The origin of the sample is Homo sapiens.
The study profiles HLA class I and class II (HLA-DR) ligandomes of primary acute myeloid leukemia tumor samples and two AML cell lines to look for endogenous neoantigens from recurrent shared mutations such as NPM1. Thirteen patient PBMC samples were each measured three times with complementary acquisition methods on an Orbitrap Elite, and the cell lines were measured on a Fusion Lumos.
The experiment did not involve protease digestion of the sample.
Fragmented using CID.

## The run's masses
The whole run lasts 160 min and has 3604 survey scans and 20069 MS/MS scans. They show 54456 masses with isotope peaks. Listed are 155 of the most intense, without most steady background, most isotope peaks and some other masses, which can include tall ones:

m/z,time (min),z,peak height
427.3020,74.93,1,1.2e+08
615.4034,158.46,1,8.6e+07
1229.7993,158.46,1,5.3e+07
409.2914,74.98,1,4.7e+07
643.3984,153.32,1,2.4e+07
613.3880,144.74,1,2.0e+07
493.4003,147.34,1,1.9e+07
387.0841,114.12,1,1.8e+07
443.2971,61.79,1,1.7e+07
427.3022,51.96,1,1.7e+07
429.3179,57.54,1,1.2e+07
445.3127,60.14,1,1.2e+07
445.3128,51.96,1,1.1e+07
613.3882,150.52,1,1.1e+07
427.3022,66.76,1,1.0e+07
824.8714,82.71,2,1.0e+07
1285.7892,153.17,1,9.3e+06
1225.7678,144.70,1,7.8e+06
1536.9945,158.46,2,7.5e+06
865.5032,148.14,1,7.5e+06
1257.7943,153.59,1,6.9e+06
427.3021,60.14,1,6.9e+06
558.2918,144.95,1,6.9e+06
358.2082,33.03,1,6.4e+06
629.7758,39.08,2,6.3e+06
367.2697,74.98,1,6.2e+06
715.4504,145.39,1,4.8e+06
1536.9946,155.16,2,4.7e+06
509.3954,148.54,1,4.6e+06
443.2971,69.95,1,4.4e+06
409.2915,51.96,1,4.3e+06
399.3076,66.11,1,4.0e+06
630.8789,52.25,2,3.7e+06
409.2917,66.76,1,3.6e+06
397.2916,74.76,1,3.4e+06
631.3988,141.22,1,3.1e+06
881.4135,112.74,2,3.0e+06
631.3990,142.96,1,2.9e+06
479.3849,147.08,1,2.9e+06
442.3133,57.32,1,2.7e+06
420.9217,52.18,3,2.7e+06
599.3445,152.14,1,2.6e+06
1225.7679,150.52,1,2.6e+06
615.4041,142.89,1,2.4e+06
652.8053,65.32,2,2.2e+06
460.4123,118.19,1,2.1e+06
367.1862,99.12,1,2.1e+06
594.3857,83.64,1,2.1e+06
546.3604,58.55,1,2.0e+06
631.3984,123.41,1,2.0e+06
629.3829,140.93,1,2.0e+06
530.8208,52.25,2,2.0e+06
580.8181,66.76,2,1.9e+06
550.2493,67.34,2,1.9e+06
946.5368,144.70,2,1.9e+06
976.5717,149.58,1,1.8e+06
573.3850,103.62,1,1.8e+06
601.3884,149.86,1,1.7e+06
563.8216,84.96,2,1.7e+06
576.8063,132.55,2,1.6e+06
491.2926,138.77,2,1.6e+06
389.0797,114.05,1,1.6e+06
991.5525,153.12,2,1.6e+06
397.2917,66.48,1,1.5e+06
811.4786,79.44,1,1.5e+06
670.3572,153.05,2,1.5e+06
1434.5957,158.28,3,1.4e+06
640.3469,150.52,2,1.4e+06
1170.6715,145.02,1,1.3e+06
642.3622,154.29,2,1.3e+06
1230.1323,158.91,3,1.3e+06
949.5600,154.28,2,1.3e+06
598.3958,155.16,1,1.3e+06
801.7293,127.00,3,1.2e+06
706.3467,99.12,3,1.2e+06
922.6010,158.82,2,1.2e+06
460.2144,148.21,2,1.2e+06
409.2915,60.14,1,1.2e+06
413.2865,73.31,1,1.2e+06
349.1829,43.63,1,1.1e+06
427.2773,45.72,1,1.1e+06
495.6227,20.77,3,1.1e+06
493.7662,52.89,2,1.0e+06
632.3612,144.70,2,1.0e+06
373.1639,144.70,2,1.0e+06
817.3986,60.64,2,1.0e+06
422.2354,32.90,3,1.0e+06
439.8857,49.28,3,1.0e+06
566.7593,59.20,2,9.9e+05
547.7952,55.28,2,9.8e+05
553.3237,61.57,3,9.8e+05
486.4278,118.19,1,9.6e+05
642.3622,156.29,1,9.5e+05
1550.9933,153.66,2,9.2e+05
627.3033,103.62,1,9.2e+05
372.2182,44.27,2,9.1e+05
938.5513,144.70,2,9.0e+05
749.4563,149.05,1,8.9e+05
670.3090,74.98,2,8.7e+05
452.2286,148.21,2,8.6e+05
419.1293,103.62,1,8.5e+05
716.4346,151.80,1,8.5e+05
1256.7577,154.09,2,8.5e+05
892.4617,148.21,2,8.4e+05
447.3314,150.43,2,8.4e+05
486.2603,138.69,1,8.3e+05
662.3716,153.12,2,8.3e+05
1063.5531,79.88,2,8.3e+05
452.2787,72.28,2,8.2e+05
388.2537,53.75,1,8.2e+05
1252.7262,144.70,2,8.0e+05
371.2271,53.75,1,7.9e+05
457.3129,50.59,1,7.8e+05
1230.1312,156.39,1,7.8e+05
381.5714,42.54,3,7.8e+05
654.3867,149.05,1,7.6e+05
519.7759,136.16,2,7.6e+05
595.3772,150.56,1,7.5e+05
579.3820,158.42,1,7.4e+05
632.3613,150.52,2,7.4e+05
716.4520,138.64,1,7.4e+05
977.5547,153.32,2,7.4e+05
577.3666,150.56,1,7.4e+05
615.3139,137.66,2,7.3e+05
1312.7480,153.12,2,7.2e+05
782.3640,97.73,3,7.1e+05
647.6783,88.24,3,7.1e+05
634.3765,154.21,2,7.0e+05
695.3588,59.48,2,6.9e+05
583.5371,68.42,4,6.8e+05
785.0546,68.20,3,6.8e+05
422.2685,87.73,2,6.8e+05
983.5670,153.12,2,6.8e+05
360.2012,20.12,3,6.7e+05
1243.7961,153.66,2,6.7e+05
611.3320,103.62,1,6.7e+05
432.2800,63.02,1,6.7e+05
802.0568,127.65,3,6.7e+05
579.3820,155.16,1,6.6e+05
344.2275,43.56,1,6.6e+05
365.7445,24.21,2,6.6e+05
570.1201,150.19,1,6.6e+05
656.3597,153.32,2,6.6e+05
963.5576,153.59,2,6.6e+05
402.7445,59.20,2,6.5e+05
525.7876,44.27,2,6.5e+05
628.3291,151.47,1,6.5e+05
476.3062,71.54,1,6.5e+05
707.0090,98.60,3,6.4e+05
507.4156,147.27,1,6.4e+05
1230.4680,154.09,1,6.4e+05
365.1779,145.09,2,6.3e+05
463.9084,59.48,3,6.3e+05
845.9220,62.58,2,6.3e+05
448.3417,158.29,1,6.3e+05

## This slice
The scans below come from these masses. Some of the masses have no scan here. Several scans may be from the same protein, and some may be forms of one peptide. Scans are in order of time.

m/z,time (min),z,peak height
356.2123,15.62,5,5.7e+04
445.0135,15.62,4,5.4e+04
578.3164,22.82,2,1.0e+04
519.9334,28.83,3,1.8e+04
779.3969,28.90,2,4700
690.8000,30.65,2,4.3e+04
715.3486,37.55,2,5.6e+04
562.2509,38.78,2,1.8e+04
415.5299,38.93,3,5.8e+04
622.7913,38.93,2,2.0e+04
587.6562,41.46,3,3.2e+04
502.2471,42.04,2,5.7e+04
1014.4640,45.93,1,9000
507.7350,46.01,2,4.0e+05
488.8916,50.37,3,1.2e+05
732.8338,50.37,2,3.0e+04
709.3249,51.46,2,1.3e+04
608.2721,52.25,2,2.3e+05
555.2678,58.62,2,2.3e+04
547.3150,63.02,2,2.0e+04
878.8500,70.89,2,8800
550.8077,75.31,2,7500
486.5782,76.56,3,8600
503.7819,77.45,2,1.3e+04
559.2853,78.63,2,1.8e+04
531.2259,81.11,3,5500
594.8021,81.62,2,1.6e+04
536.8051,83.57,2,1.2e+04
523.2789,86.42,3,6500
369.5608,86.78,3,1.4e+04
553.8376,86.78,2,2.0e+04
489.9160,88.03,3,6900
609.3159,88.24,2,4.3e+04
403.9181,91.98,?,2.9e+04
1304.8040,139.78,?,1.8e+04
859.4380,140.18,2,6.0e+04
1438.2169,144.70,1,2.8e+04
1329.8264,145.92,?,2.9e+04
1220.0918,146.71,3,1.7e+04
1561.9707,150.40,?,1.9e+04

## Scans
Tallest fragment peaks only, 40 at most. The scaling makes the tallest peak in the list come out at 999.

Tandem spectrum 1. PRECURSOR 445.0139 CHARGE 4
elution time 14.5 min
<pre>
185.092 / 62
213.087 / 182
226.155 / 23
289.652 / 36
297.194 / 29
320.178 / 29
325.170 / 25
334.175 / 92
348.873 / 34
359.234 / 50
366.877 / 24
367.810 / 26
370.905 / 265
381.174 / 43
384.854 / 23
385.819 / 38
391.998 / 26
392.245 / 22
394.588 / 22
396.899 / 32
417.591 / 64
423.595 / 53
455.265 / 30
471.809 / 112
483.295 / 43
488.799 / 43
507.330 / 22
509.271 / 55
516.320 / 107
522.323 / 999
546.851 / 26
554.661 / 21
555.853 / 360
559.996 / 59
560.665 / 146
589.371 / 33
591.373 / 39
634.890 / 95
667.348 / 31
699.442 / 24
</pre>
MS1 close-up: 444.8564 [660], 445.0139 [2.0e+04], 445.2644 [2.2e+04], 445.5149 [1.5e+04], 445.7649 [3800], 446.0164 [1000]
Peak assignments:
589.371,y6+
359.234,y7++
471.809,y9++
507.330,y10++
555.853,y11++
370.905,y11+++
591.373,y12++
394.588,y12+++
634.890,y13++
423.595,y13+++
522.323,y16+++
560.665,y17+++
213.087,b2+
381.174,b4+
509.271,b5+
667.348,b7+
334.175,b7++
396.899,b12+++
546.851,y11-H2O++
289.652,b6-H2O++
325.170,b7-H2O++
185.092,a2+
226.155,internal-PK
297.194,internal-PAK
455.265,internal-PAKSA
Call: PDPAKSAPAPKKGSKKAV (prob. 99%)
From: Histone H2B type 1-H (H2BC9, Q93079) (or a close relative)

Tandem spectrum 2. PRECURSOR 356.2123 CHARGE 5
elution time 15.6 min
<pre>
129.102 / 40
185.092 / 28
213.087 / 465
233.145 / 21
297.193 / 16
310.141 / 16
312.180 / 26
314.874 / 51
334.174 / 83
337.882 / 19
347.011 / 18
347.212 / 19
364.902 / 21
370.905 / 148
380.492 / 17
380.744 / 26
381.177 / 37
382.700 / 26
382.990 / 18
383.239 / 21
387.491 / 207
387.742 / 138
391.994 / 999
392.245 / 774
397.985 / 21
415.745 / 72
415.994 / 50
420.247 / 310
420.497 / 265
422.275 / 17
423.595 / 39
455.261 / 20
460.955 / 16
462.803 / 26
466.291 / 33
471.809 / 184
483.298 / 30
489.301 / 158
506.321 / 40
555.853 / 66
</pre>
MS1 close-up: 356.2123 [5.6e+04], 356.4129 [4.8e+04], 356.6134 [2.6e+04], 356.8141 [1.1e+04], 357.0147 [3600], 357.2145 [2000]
Same neutral mass as scan 1, at another charge. Recurring here: scan 1's b2+, b4+, b7++, y9++, y11++, y11+++ and y13+++.
Peak assignments:
471.809,y9++
314.874,y9+++
555.853,y11++
370.905,y11+++
423.595,y13+++
466.291,y14+++
213.087,b2+
310.141,b3+
381.177,b4+
334.174,b7++
382.700,b8++
462.803,y9-H2O++
185.092,a2+
297.193,internal-PAK
455.261,internal-PAKSA
Call: PDPAKSAPAPKKGSKKAV (prob. 90%)
From: Histone H2B type 1-H (H2BC9, Q93079) (or a close relative)

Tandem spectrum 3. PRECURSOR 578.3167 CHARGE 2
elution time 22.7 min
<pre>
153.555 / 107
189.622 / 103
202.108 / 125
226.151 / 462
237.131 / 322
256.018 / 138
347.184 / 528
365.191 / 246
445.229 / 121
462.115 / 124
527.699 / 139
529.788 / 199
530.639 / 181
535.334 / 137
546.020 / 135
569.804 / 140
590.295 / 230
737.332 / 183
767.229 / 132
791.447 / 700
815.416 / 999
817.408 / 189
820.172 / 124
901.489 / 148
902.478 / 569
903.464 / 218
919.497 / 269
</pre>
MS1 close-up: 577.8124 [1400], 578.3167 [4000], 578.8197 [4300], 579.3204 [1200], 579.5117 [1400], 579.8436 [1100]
Peak assignments:
791.447,y7+
919.497,y8+
237.131,b2+
365.191,b3+
590.295,b5+
815.416,b7+
902.478,y8-NH3+
347.184,b3-H2O+
569.804,parent-NH3++
Call: HVQPQPQPKP (prob. 85%)
From: Zyxin (ZYX, Q15942)

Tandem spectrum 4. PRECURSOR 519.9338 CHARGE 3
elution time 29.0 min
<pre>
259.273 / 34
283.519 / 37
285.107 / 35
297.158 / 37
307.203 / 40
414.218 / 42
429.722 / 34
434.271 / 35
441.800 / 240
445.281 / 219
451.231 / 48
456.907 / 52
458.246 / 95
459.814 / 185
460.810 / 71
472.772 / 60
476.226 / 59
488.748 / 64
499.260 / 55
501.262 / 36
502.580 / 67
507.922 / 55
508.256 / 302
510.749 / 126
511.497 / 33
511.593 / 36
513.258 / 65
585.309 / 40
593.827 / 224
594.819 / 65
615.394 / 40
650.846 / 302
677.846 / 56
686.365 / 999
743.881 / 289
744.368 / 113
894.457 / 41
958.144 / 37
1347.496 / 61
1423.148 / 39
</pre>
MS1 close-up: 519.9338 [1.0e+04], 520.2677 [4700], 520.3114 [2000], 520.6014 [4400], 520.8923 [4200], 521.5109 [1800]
Peak assignments:
307.203,y5++
472.772,y8++
593.827,y10++
650.846,y11++
686.365,y12++
743.881,y13++
585.309,y10-NH3++
677.846,y12-NH3++
Call: ADANNQTTEPQLKK (prob. 90%)
From: Neutrophil cytosol factor 2 (NCF2, P19878)

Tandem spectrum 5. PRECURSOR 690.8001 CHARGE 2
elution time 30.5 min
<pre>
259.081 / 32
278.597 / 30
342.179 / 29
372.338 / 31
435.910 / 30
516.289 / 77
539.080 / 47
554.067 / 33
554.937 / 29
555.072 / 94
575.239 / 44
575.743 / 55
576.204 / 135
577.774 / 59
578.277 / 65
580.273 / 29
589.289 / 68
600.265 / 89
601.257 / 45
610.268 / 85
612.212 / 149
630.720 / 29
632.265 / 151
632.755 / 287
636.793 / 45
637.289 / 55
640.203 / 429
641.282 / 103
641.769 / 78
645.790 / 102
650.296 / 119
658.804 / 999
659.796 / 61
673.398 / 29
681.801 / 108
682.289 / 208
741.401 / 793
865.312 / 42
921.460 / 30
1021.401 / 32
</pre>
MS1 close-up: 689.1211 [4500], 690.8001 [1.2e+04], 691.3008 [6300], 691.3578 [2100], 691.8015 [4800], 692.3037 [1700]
Peak assignments:
516.289,y4+
741.401,y6+
577.774,y9++
640.203,b5+
865.312,b7+
1021.401,b8+
575.239,b9++
632.265,b10++
342.179,y3-H2O+
576.204,b5-CH4SO+
612.212,a5+
658.804,parent-CH4SO++
681.801,parent-H2O++
682.289,parent-NH3++
575.743,b9++ M+1
578.277,y9++ M+1
Call: [-17.0265]-QDM[+15.9949]EHPQRQNV (prob. 99%)
From: Zyxin (ZYX, Q15942)

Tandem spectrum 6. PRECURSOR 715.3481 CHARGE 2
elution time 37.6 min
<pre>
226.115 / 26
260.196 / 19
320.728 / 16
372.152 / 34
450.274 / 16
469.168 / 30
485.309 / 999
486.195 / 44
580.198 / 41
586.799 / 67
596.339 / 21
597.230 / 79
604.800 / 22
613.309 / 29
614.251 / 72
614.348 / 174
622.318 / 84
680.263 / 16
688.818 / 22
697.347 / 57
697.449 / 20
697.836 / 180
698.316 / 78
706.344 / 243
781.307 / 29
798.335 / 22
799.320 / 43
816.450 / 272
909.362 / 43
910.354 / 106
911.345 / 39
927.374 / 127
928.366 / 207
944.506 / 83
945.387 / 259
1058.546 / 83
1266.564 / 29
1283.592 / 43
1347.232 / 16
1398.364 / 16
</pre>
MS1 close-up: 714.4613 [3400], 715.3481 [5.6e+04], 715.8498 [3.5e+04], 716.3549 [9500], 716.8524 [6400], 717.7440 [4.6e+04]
Peak assignments:
260.196,y2+
485.309,y4+
614.348,y5+
816.450,y7+
944.506,y8+
1058.546,y9+
586.799,y10++
622.318,y11++
372.152,b4+
486.195,b5+
614.251,b6+
945.387,b9+
1283.592,b12+
596.339,y5-H2O+
613.309,y11-H2O++
469.168,b5-NH3+
597.230,b6-NH3+
798.335,b8-H2O+
799.320,b8-NH3+
927.374,b9-H2O+
928.366,b9-NH3+
1266.564,b12-NH3+
706.344,parent-H2O++
Call: ADANNQTTEPQLK (prob. 99%)
From: Neutrophil cytosol factor 2 (NCF2, P19878)

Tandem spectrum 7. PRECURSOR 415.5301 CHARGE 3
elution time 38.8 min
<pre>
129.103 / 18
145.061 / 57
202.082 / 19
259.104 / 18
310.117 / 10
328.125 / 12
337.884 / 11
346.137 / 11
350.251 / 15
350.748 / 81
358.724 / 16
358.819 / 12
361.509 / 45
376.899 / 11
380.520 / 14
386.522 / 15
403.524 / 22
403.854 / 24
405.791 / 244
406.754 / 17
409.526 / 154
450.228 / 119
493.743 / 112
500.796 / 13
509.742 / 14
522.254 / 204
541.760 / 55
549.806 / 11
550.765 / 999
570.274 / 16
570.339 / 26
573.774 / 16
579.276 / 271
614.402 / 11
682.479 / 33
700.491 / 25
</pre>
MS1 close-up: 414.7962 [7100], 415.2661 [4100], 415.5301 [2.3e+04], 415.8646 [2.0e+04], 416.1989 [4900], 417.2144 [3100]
Peak assignments:
450.228,y8++
493.743,y9++
522.254,y10++
550.765,y11++
579.276,y12++
386.522,y12+++
145.061,b2+
202.082,b3+
259.104,b4+
346.137,b5+
541.760,y11-H2O++
570.274,y12-H2O++
328.125,b5-H2O+
409.526,parent-H2O+++
Call: SGGGSGGYGSRRF (prob. 90%)
From: Heterogeneous nuclear ribonucleoprotein A3 (HNRNPA3, P51991)

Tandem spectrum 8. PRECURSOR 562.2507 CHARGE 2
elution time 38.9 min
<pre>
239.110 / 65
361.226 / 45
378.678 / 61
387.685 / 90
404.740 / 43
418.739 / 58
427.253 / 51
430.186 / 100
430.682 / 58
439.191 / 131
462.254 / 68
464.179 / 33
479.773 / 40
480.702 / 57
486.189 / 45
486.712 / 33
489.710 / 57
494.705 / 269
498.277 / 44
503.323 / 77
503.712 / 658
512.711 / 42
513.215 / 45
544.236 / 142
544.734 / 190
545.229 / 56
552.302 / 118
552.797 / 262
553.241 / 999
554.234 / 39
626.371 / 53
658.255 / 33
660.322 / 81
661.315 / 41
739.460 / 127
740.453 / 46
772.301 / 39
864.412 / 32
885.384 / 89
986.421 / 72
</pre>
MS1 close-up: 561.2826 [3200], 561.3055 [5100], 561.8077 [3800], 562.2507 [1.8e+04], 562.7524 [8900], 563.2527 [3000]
Peak assignments:
464.179,y4+
658.255,y6+
772.301,y7+
885.384,y8+
986.421,y9+
239.110,b2+
660.322,b6+
387.685,b7++
439.191,b8++
503.712,b9++
378.678,b7-H2O++
430.186,b8-H2O++
430.682,b8-NH3++
494.705,b9-H2O++
553.241,parent-H2O++
Call: HTINGHNCEV (prob. 99%)
From: Heterogeneous nuclear ribonucleoprotein A3 (HNRNPA3, P51991)

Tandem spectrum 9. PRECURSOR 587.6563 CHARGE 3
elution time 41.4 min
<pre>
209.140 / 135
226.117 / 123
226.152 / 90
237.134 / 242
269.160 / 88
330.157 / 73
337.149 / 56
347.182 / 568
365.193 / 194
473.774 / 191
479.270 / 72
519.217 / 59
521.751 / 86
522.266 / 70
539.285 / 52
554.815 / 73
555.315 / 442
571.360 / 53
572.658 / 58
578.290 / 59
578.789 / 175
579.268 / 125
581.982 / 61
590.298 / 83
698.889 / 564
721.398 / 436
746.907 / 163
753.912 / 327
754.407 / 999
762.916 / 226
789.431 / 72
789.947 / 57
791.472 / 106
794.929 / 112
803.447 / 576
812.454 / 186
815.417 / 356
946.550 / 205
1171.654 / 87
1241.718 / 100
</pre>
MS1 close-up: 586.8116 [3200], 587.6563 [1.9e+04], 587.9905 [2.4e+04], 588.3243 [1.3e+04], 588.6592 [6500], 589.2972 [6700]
Relative to scan 3, this peptide measures about 605.33 Da heavier. Shared peaks include scan 3's b2+, b3+, b5+ and b7+.
Peak assignments:
269.160,y2+
721.398,y6+
946.550,y8+
473.774,y8++
1171.654,y10+
698.889,y12++
762.916,y13++
812.454,y14++
237.134,b2+
365.193,b3+
590.298,b5+
815.417,b7+
746.907,b13++
803.447,b14++
754.407,y13-NH3++
347.182,b3-H2O+
794.929,b14-NH3++
209.140,a2+
581.982,parent-NH3+++
226.117,internal-QP
Call: HVQPQPQPKPQVQLH (prob. 99%)
From: Zyxin (ZYX, Q15942)

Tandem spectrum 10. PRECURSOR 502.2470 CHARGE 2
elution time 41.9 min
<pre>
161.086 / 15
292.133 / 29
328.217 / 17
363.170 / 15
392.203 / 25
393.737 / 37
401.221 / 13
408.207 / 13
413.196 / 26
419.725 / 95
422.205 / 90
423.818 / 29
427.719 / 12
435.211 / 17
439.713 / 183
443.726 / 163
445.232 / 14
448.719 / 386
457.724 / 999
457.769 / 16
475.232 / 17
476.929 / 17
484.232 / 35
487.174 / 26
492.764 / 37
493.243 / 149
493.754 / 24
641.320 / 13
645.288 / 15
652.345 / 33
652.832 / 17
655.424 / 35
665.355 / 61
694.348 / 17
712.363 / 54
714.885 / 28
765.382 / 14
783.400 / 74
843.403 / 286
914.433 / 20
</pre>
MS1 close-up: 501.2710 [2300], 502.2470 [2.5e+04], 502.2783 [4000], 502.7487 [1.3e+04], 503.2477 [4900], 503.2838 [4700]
Peak assignments:
292.133,y3+
363.170,y4+
641.320,b6+
712.363,b7+
843.403,b8+
422.205,b8++
914.433,b9+
457.724,b9++
694.348,b7-H2O+
413.196,b8-H2O++
448.719,b9-H2O++
493.243,parent-H2O++
Call: TLHTSTAMAA (prob. 90%)
From: Gelsolin (GSN, P06396)

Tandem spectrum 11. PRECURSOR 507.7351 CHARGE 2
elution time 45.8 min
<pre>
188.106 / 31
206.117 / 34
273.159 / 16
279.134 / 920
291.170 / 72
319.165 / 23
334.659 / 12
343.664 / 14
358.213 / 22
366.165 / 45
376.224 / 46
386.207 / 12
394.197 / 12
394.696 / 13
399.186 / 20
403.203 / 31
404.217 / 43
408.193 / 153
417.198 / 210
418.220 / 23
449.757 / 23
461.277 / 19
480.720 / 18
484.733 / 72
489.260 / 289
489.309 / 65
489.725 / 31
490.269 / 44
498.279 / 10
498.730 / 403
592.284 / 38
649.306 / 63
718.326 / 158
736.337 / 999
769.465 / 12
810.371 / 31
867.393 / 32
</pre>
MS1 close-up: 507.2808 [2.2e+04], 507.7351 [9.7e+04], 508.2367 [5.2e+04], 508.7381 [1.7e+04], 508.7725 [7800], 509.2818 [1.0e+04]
Peak assignments:
279.134,y2+
366.165,y3+
810.371,y8+
867.393,y9+
418.220,b4+
592.284,b6+
649.306,b7+
736.337,b8+
417.198,b9++
718.326,b8-H2O+
408.193,b9-H2O++
498.730,parent-H2O++
Call: FGGRSSGSPY (prob. 99%)
From: Heterogeneous nuclear ribonucleoprotein A3 (HNRNPA3, P51991)

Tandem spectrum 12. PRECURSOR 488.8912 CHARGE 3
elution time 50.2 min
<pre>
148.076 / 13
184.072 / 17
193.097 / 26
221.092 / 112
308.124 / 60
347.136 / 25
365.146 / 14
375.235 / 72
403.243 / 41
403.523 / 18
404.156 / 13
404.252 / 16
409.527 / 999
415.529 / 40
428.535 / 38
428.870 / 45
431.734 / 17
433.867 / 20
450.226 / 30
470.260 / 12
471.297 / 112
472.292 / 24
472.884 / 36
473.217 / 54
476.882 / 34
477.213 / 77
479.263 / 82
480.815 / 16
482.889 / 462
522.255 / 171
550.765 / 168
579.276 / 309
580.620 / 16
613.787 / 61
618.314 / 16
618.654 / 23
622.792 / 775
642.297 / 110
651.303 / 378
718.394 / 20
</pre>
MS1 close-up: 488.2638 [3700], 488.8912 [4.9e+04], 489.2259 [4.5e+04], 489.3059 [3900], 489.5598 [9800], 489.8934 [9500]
Compared with scan 7, the neutral mass is about 220.08 Da heavier. Recurring here: scan 7's y8++, y10++, y11++ and y12++. Shifted by that mass: scan 7's b2+ to 365.146 (b4+ here).
Peak assignments:
450.226,y8++
522.255,y10++
550.765,y11++
579.276,y12++
622.792,y13++
415.529,y13+++
651.303,y14++
221.092,b2+
308.124,b3+
365.146,b4+
148.076,y1-H2O+
613.787,y13-H2O++
642.297,y14-H2O++
347.136,b4-H2O+
404.156,b5-H2O+
193.097,a2+
482.889,parent-H2O+++
Call: YGSGGGSGGYGSRRF (prob. 90%)
From: Heterogeneous nuclear ribonucleoprotein A3 (HNRNPA3, P51991)

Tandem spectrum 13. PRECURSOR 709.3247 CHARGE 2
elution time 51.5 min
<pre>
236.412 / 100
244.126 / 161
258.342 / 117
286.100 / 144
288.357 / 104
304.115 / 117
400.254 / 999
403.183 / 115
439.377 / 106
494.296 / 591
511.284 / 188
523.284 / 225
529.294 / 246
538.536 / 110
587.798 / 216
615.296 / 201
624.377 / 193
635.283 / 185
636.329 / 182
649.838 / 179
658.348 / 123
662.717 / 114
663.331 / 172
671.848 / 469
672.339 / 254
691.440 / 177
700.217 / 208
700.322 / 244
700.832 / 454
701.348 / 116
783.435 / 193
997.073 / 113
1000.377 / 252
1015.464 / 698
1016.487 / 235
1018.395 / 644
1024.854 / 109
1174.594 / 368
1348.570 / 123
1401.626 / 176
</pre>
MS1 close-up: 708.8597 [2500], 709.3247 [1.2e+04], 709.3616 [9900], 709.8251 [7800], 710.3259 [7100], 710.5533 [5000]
Peak assignments:
400.254,y4+
529.294,y5+
658.348,y6+
1015.464,y10+
615.296,y12++
304.115,b3+
403.183,b4+
1018.395,b10+
511.284,y5-H2O+
286.100,b3-H2O+
1000.377,b10-H2O+
700.322,parent-H2O++
Call: STDVGNDAEEPKGV (prob. 90%)
From: Target of Myb1 membrane trafficking protein (TOM1, O60784)

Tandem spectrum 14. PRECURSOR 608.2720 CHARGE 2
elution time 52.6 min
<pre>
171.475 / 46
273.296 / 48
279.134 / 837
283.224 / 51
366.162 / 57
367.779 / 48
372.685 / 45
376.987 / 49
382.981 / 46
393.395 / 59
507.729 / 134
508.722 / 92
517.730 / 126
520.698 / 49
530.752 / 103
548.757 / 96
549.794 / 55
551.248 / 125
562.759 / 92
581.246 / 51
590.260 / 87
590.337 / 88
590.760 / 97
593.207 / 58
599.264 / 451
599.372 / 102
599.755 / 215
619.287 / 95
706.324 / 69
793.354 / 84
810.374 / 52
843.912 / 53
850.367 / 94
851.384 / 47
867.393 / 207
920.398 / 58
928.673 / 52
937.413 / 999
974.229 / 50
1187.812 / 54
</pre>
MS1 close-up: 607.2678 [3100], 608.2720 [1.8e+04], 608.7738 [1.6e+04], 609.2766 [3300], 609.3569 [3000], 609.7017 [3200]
Against scan 11, the neutral mass is about 201.07 Da heavier. Recurring here: that scan's y2+, y3+, y8+ and y9+. Shifted by that mass, divided by the ion's charge: scan 11's b4+ to 619.287 (b7+ here), b6+ to 793.354 (b9+ here), b7+ to 850.367 (b10+ here), b8+ to 937.413 (b11+ here), b9++ to 517.730 (b12++ here).
Peak assignments:
279.134,y2+
366.162,y3+
810.374,y8+
867.393,y9+
507.729,y10++
551.248,y11++
619.287,b7+
706.324,b8+
793.354,b9+
850.367,b10+
937.413,b11+
517.730,b12++
920.398,b11-NH3+
508.722,b12-H2O++
599.264,parent-H2O++
599.755,parent-NH3++
Call: GGSFGGRSSGSPY (prob. 99%)
From: Heterogeneous nuclear ribonucleoprotein A3 (HNRNPA3, P51991)

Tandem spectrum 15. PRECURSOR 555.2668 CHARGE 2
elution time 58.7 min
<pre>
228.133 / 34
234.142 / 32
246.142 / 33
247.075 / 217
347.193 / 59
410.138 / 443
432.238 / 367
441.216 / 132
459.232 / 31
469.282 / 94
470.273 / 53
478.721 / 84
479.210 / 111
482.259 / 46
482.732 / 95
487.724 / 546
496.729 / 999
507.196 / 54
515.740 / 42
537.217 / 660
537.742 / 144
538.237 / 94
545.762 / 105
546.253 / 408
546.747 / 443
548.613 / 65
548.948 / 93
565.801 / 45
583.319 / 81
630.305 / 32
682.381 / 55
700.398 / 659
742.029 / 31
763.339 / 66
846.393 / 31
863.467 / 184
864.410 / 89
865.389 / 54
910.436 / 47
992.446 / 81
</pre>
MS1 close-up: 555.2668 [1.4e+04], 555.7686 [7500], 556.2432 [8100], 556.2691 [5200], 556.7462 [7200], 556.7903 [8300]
Peak assignments:
246.142,y2+
347.193,y3+
700.398,y6+
863.467,y7+
432.238,y7++
247.075,b2+
410.138,b3+
507.196,b4+
763.339,b6+
992.446,b8+
496.729,b8++
228.133,y2-H2O+
682.381,y6-H2O+
846.393,b7-H2O+
487.724,b8-H2O++
546.253,parent-H2O++
546.747,parent-NH3++
583.319,internal-PKQTQ
Call: MDYPKQTQV (prob. 99%)
From: Gelsolin (GSN, P06396)

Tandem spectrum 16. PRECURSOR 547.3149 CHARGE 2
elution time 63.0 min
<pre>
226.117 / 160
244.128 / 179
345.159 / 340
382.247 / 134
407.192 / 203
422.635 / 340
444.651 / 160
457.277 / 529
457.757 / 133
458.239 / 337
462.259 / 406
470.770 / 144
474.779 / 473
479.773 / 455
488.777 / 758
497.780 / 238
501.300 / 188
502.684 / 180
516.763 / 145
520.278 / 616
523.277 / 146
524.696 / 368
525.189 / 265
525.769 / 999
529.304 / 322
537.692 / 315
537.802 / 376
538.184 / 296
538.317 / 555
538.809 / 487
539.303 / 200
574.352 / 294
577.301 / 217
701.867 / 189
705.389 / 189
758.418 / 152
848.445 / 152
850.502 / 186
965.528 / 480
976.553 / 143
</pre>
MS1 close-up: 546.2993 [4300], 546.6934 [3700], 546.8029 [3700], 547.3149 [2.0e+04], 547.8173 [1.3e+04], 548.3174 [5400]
Peak assignments:
574.352,y6+
850.502,y8+
965.528,y9+
244.128,b2+
407.192,b3+
520.278,b4+
577.301,b5+
705.389,b6+
976.553,b9+
488.777,b9++
226.117,b2-H2O+
758.418,b7-H2O+
479.773,b9-H2O++
538.317,parent-H2O++
538.809,parent-NH3++
Call: KDYLGKATVV (prob. 99%)
From: Neutrophil cytosol factor 2 (NCF2, P19878)

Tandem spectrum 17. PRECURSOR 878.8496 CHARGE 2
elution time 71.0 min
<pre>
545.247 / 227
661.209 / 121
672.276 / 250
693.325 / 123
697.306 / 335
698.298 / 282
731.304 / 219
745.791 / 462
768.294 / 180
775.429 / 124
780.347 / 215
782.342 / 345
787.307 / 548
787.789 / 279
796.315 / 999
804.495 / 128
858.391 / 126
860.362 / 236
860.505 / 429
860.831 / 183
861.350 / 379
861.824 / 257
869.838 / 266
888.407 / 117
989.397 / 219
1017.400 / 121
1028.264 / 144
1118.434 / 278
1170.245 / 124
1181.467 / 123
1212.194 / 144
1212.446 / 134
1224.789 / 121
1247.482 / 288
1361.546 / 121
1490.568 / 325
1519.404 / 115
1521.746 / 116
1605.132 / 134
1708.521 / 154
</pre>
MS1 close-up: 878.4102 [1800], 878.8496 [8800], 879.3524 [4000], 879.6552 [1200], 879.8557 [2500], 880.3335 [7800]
Peak assignments:
768.294,y6+
1212.446,y10+
545.247,b4+
731.304,b6+
860.362,b7+
989.397,b8+
1118.434,b9+
1247.482,b10+
1361.546,b11+
1490.568,b12+
745.791,b12++
796.315,b13++
787.307,b13-H2O++
787.789,b13-NH3++
869.838,parent-H2O++
Call: RQEMGEEEEENETF (prob. 99%)
From: Nexilin (NEXN, Q0ZGT2)

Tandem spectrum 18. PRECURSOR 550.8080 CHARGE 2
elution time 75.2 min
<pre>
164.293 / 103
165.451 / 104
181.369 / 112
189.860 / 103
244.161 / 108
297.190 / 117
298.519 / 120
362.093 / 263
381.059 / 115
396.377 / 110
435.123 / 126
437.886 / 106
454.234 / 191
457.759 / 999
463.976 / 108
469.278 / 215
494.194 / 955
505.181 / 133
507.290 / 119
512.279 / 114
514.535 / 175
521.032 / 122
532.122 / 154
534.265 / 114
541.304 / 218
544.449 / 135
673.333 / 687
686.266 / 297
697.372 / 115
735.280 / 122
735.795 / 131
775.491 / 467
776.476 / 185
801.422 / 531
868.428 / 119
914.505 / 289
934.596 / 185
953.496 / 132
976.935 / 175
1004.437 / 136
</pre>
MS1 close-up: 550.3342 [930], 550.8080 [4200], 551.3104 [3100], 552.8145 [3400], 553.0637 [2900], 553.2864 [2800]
Peak assignments: -
Call: no peptide assigned

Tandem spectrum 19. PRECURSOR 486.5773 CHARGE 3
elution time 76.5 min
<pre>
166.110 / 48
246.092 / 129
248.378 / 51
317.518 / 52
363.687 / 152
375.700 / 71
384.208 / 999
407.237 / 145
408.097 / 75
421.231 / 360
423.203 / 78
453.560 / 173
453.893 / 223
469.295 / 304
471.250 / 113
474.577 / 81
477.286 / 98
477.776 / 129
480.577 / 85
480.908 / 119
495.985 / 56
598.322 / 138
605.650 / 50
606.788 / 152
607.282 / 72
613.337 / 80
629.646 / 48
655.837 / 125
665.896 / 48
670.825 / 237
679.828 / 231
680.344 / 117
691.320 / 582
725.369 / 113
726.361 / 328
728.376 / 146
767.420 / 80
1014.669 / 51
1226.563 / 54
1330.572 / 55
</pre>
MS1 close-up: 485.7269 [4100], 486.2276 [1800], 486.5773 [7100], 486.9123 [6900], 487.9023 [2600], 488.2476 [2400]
Peak assignments:
613.337,y5+
767.420,y7+
384.208,y7++
598.322,y10++
655.837,y11++
691.320,b5+
423.203,b7++
606.788,b10++
670.825,b11++
375.700,y7-NH3++
480.577,parent-H2O+++
480.908,parent-NH3+++
Call: FDKYHPGYFGKV (prob. 99%)
From: Large ribosomal subunit protein uL15 (RPL27A, P46776)

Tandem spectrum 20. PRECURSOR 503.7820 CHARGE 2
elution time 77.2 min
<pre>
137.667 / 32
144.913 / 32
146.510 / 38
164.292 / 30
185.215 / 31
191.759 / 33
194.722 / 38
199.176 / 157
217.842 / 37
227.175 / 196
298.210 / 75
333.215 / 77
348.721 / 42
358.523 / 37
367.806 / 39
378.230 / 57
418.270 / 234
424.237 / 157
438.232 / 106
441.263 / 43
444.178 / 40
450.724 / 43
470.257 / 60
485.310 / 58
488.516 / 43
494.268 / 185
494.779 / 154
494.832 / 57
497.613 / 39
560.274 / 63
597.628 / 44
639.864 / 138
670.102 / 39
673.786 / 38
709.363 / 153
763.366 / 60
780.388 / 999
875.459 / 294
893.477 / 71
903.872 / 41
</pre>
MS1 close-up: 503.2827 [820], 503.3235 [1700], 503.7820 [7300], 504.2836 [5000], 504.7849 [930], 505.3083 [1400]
Peak assignments:
709.363,y6+
780.388,y7+
893.477,y8+
227.175,b2+
298.210,b3+
470.257,b5+
875.459,b8+
438.232,b8++
763.366,y7-NH3+
494.779,parent-H2O++
Call: ILAGDKNYI (prob. 90%)
From: Alpha-actinin-1 (ACTN1, P12814) (or a close relative)

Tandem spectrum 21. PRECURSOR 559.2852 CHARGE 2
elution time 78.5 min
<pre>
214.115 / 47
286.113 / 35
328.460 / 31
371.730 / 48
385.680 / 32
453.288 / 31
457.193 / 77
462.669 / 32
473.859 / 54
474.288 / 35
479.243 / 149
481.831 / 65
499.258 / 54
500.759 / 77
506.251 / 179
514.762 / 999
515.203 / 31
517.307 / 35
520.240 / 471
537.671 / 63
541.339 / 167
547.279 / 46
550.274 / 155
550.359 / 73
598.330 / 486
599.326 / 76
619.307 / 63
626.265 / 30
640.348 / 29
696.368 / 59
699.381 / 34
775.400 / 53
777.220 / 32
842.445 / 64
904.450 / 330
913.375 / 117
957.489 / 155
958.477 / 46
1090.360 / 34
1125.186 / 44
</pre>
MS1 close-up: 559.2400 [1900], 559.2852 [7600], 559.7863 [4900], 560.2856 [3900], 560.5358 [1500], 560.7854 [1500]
Peak assignments:
520.240,y5+
619.307,y6+
775.400,y7+
904.450,y8+
214.115,b2+
499.258,b4+
598.330,b5+
842.445,b7+
479.243,b8++
514.762,b9++
506.251,b9-NH3++
550.274,parent-H2O++
Call: NVERVPFDAA (prob. 99%)
From: Gelsolin (GSN, P06396)

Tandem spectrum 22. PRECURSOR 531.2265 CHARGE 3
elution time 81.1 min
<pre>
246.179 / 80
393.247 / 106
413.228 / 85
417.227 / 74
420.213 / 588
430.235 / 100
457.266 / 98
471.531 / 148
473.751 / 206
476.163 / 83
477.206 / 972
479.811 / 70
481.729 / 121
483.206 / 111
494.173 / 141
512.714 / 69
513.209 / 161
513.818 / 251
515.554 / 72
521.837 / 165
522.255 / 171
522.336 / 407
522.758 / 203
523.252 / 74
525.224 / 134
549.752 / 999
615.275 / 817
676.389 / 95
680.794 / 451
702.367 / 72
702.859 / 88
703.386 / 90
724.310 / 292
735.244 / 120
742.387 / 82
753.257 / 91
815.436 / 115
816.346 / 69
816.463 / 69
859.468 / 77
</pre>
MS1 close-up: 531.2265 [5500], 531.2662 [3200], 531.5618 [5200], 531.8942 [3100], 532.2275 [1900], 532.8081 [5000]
Peak assignments:
420.213,y6++
549.752,y9++
615.275,y10++
680.794,y11++
724.310,y12++
483.206,y12+++
494.173,b5+
753.257,b8+
476.163,b5-H2O+
735.244,b8-H2O+
525.224,parent-H2O+++
Call: SGSMMGSDMRTERF (prob. 90%)
From: Splicing factor, proline- and glutamine-rich (SFPQ, P23246)

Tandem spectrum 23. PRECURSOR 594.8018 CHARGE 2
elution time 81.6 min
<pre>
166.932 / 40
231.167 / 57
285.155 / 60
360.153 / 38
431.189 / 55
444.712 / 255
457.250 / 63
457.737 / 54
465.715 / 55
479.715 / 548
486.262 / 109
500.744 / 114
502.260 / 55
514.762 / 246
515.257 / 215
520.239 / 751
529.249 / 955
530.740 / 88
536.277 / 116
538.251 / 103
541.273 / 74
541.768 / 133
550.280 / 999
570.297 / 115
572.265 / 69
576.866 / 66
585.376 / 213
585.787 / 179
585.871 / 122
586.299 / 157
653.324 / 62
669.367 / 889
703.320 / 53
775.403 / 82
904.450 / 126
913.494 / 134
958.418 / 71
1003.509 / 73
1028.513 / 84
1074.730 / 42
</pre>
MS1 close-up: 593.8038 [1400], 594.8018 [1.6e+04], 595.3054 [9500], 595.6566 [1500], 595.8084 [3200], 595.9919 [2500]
Against scan 21, the neutral mass is about 71.03 Da heavier. Recurring here: scan 21's y5+, y7+ and y8+. Shifted by that mass, divided by the ion's charge: that scan's b2+ to 285.155 (b3+ here), b4+ to 570.297 (b5+ here), b5+ to 669.367 (b6+ here), b7+ to 913.494 (b8+ here), b8++ to 514.762 (b9++ here).
Peak assignments:
520.239,y5+
775.403,y7+
904.450,y8+
1003.509,y9+
502.260,y9++
285.155,b3+
570.297,b5+
669.367,b6+
913.494,b8+
457.250,b8++
1028.513,b9+
514.762,b9++
550.280,b10++
541.273,b10-H2O++
541.768,b10-NH3++
360.153,internal-PFD
431.189,internal-PFDA
Call: ANVERVPFDAA (prob. 99%)
From: Gelsolin (GSN, P06396)

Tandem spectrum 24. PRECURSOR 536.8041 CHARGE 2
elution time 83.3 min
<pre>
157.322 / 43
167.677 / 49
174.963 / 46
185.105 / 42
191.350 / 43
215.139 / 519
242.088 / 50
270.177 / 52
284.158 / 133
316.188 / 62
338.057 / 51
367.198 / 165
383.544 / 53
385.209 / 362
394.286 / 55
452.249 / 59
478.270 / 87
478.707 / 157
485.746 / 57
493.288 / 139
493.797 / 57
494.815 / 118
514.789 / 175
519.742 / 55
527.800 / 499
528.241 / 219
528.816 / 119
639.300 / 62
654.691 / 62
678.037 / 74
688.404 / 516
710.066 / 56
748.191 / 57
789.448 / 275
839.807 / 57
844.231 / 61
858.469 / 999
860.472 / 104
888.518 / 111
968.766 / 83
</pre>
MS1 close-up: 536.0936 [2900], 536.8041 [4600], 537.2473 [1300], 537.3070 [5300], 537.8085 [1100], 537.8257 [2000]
Peak assignments:
215.139,y2+
316.188,y3+
688.404,y6+
789.448,y7+
888.518,y8+
493.288,y9++
284.158,b3+
385.209,b4+
858.469,b8+
478.270,b9++
367.198,b4-H2O+
527.800,parent-H2O++
Call: SPVTPKFTPV (prob. 99%)
From: Zyxin (ZYX, Q15942)

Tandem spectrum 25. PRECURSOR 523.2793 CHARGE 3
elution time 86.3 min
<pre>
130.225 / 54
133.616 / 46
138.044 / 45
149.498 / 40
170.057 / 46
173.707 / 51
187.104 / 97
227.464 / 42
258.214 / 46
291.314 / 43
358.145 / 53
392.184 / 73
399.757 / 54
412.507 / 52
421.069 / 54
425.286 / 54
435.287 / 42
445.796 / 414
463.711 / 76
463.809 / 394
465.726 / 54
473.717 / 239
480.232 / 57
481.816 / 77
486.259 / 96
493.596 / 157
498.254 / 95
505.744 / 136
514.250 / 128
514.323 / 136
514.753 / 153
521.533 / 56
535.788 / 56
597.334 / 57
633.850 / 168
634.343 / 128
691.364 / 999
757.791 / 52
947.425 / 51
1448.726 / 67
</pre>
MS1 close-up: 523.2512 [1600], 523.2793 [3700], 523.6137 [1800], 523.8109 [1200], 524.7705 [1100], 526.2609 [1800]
Peak assignments:
498.254,y5+
486.259,b8++
535.788,b9++
633.850,b11++
691.364,b12++
Call: WRIEGSNKVPVDPA (prob. 90%)
From: Gelsolin (GSN, P06396)

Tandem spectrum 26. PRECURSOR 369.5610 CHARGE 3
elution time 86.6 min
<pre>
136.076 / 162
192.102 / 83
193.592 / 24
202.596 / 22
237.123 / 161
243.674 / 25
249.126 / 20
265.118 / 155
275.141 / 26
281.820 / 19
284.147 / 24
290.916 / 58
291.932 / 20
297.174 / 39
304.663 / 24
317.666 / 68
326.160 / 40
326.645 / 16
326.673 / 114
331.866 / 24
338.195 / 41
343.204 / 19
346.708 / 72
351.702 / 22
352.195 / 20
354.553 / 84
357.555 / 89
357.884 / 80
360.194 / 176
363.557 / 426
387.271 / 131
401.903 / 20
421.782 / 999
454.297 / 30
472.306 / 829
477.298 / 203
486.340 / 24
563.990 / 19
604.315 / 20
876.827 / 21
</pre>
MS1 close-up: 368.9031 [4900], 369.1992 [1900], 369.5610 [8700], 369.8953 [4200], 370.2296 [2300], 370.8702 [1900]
Peak assignments:
387.271,y3+
486.340,y4+
243.674,y4++
421.782,y7++
472.306,y8++
265.118,b2+
351.702,b6-H2O++
352.195,b6-NH3++
237.123,a2+
363.557,parent-H2O+++
136.076,Imm-Y
Call: YTSRIVVRL (prob. 95%)
From: POZ-, AT hook-, and zinc finger-containing protein 1 (PATZ1, Q9HBE1)

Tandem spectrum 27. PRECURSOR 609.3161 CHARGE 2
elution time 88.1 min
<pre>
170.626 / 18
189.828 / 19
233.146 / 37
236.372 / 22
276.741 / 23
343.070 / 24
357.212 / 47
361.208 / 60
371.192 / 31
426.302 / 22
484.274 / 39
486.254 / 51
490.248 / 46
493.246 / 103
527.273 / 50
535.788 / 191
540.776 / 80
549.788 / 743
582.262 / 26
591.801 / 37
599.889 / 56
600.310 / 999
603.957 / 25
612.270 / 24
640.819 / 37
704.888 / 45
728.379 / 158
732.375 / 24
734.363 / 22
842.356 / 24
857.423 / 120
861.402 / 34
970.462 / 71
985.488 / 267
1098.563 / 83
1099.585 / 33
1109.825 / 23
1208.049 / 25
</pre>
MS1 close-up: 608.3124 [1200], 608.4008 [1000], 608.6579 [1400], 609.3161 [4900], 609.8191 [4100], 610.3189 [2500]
Peak assignments:
233.146,y2+
361.208,y3+
490.248,y4+
732.375,y6+
357.212,b3+
486.254,b4+
728.379,b6+
857.423,b7+
985.488,b8+
493.246,b8++
1098.563,b9+
549.788,b9++
540.776,b9-H2O++
600.310,parent-H2O++
371.192,internal-LEQ
484.274,internal-LEQL
Call: KEVEELEQLT (prob. 99%)
From: Zyxin (ZYX, Q15942)

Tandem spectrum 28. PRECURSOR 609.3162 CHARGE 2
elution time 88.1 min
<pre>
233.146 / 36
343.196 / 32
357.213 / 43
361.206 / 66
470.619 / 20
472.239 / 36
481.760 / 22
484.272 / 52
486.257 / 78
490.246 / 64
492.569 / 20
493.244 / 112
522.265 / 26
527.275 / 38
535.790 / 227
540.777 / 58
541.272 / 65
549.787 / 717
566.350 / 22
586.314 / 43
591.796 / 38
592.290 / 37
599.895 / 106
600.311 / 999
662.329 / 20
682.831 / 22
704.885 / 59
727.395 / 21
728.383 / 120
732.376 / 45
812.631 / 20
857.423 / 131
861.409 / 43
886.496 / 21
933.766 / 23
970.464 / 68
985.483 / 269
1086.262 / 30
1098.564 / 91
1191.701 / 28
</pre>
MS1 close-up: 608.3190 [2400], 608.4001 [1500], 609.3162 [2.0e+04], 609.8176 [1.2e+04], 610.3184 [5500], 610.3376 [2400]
Same precursor as scan 27 and at about the same time. The peaks in common include scan 27's b8+, b8++, b9+, b9++, y2+, y3+, y4+ and y6+.
Peak assignments:
233.146,y2+
361.206,y3+
490.246,y4+
732.376,y6+
861.409,y7+
357.213,b3+
486.257,b4+
728.383,b6+
857.423,b7+
985.483,b8+
493.244,b8++
1098.564,b9+
549.787,b9++
343.196,y3-H2O+
472.239,y4-H2O+
586.314,y5-NH3+
540.777,b9-H2O++
541.272,b9-NH3++
600.311,parent-H2O++
Call: KEVEELEQLT (prob. 99%)
From: Zyxin (ZYX, Q15942)

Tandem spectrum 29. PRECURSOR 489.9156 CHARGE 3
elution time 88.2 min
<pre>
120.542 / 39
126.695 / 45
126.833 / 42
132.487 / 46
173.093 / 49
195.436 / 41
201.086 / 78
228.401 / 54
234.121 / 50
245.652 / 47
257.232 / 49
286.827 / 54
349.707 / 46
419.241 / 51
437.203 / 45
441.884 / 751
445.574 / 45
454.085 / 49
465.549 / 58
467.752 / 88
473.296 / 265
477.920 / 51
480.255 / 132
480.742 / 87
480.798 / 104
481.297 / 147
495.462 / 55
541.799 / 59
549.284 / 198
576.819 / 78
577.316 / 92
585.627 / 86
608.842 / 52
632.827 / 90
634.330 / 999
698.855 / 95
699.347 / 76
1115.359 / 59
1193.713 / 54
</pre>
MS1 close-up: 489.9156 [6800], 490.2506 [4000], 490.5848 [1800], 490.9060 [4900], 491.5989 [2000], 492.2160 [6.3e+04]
Peak assignments: -
Call: none found

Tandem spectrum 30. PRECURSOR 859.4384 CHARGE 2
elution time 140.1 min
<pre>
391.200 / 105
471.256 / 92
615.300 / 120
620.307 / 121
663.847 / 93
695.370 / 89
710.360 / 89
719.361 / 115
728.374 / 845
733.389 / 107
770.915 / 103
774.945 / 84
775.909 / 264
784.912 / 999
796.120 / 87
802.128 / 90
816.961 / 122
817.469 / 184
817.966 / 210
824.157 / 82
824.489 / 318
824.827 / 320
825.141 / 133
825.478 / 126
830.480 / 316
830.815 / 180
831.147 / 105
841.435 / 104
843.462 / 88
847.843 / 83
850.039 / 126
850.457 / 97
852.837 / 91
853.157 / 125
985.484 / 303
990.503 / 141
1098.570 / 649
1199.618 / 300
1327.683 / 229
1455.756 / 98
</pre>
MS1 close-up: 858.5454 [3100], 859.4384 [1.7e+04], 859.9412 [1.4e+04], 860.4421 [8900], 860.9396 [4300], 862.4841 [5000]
Against scan 28, the neutral mass is about 500.24 Da heavier. The peaks in common include that scan's b6+, b8+ and b9+. Shifted by that mass: that scan's y2+ to 733.389 (y6+ here), y4+ to 990.503 (y8+ here).
Peak assignments:
391.200,y3+
620.307,y5+
733.389,y6+
990.503,y8+
615.300,b5+
728.374,b6+
985.484,b8+
1098.570,b9+
1199.618,b10+
1327.683,b11+
1455.756,b12+
784.912,b13++
719.361,b12-H2O++
775.909,b13-H2O++
471.256,internal-QLTQ
Call: KEVEELEQLTQQLM (prob. 99%)
From: Zyxin (ZYX, Q15942)

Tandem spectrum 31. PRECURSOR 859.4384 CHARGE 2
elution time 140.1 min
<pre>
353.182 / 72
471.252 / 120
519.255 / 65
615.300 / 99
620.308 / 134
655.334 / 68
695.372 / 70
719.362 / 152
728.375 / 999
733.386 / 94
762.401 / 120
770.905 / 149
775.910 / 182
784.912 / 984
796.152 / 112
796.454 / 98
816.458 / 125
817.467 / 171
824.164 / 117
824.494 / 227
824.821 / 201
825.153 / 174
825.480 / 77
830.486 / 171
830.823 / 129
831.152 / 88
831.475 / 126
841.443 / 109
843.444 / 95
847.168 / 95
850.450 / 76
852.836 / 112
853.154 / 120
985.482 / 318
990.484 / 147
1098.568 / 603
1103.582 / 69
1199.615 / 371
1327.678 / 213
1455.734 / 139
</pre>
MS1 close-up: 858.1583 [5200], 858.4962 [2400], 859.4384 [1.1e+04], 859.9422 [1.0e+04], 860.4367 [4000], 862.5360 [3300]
The same precursor as scan 30 and at about the same time. The peaks in common include that scan's b9+, b10+, b11+, b12+, b13++, y5+, y6+ and y8+.
Peak assignments:
519.255,y4+
620.308,y5+
733.386,y6+
990.484,y8+
1103.582,y9+
615.300,b5+
728.375,b6+
985.482,b8+
1098.568,b9+
1199.615,b10+
1327.678,b11+
1455.734,b12+
784.912,b13++
843.444,y7-H2O+
655.334,b11-H2O++
719.362,b12-H2O++
775.910,b13-H2O++
Call: KEVEELEQLTQQLM (prob. 99%)
From: Zyxin (ZYX, Q15942)

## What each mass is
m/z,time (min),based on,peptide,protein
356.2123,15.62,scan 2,PDPAKSAPAPKKGSKKAV,H2BC9 (or a close relative)
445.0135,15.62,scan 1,PDPAKSAPAPKKGSKKAV,H2BC9 (or a close relative)
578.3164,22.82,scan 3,HVQPQPQPKP,ZYX
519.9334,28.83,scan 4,ADANNQTTEPQLKK,NCF2
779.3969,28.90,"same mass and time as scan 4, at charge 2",ADANNQTTEPQLKK,NCF2
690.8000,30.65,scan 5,[-17.0265]-QDM[+15.9949]EHPQRQNV,ZYX
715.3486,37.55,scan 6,ADANNQTTEPQLK,NCF2
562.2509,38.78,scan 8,HTINGHNCEV,HNRNPA3
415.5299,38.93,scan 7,SGGGSGGYGSRRF,HNRNPA3
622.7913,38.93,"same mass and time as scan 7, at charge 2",SGGGSGGYGSRRF,HNRNPA3
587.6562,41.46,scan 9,HVQPQPQPKPQVQLH,ZYX
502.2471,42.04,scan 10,TLHTSTAMAA,GSN
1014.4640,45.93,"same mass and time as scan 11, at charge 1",FGGRSSGSPY,HNRNPA3
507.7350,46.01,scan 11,FGGRSSGSPY,HNRNPA3
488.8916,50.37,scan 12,YGSGGGSGGYGSRRF,HNRNPA3
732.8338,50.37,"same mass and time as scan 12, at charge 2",YGSGGGSGGYGSRRF,HNRNPA3
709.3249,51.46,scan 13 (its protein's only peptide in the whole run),STDVGNDAEEPKGV,TOM1 (rests on one peptide)
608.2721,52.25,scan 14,GGSFGGRSSGSPY,HNRNPA3
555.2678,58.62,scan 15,MDYPKQTQV,GSN
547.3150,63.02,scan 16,KDYLGKATVV,NCF2
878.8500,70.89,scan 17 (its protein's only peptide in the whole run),RQEMGEEEEENETF,NEXN (rests on one peptide)
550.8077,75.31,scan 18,unassigned,-
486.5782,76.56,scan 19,FDKYHPGYFGKV,RPL27A
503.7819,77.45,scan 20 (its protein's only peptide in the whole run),ILAGDKNYI,ACTN1 (or a close relative) (rests on one peptide)
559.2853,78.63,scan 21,NVERVPFDAA,GSN
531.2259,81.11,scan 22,SGSMMGSDMRTERF,SFPQ
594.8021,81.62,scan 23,ANVERVPFDAA,GSN
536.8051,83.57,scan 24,SPVTPKFTPV,ZYX
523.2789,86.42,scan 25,WRIEGSNKVPVDPA,GSN
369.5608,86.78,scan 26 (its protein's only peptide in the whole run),YTSRIVVRL,PATZ1 (rests on one peptide)
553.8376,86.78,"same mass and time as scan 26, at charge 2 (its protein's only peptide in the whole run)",YTSRIVVRL,PATZ1 (rests on one peptide)
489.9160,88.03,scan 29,unassigned,-
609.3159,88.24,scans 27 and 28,KEVEELEQLT,ZYX
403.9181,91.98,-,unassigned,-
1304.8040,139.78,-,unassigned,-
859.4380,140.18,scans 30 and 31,KEVEELEQLTQQLM,ZYX
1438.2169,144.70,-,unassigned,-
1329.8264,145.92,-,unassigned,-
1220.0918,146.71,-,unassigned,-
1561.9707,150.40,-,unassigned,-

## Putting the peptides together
- Scans 3, 5, 9, 24, 27, 28, 30 and 31: 6 peptides of Zyxin (ZYX, Q15942). These scans cover residues 223-237, 267-276 and 354-378 of its 572 residues.
- Scans 4, 6 and 16: 3 peptides of Neutrophil cytosol factor 2 (NCF2, P19878). These scans cover residues 196-205 and 445-458 of its 526 residues.
- Scans 7, 8, 11, 12 and 14: 5 peptides of Heterogeneous nuclear ribonucleoprotein A3 (HNRNPA3, P51991). These scans cover residues 189-198, 348-360 and 364-378 of its 378 residues.
- Scans 10, 15, 21, 23 and 25: 5 peptides of Gelsolin (GSN, P06396). These scans cover residues 369-377, 415-435 and 450-463 of its 782 residues.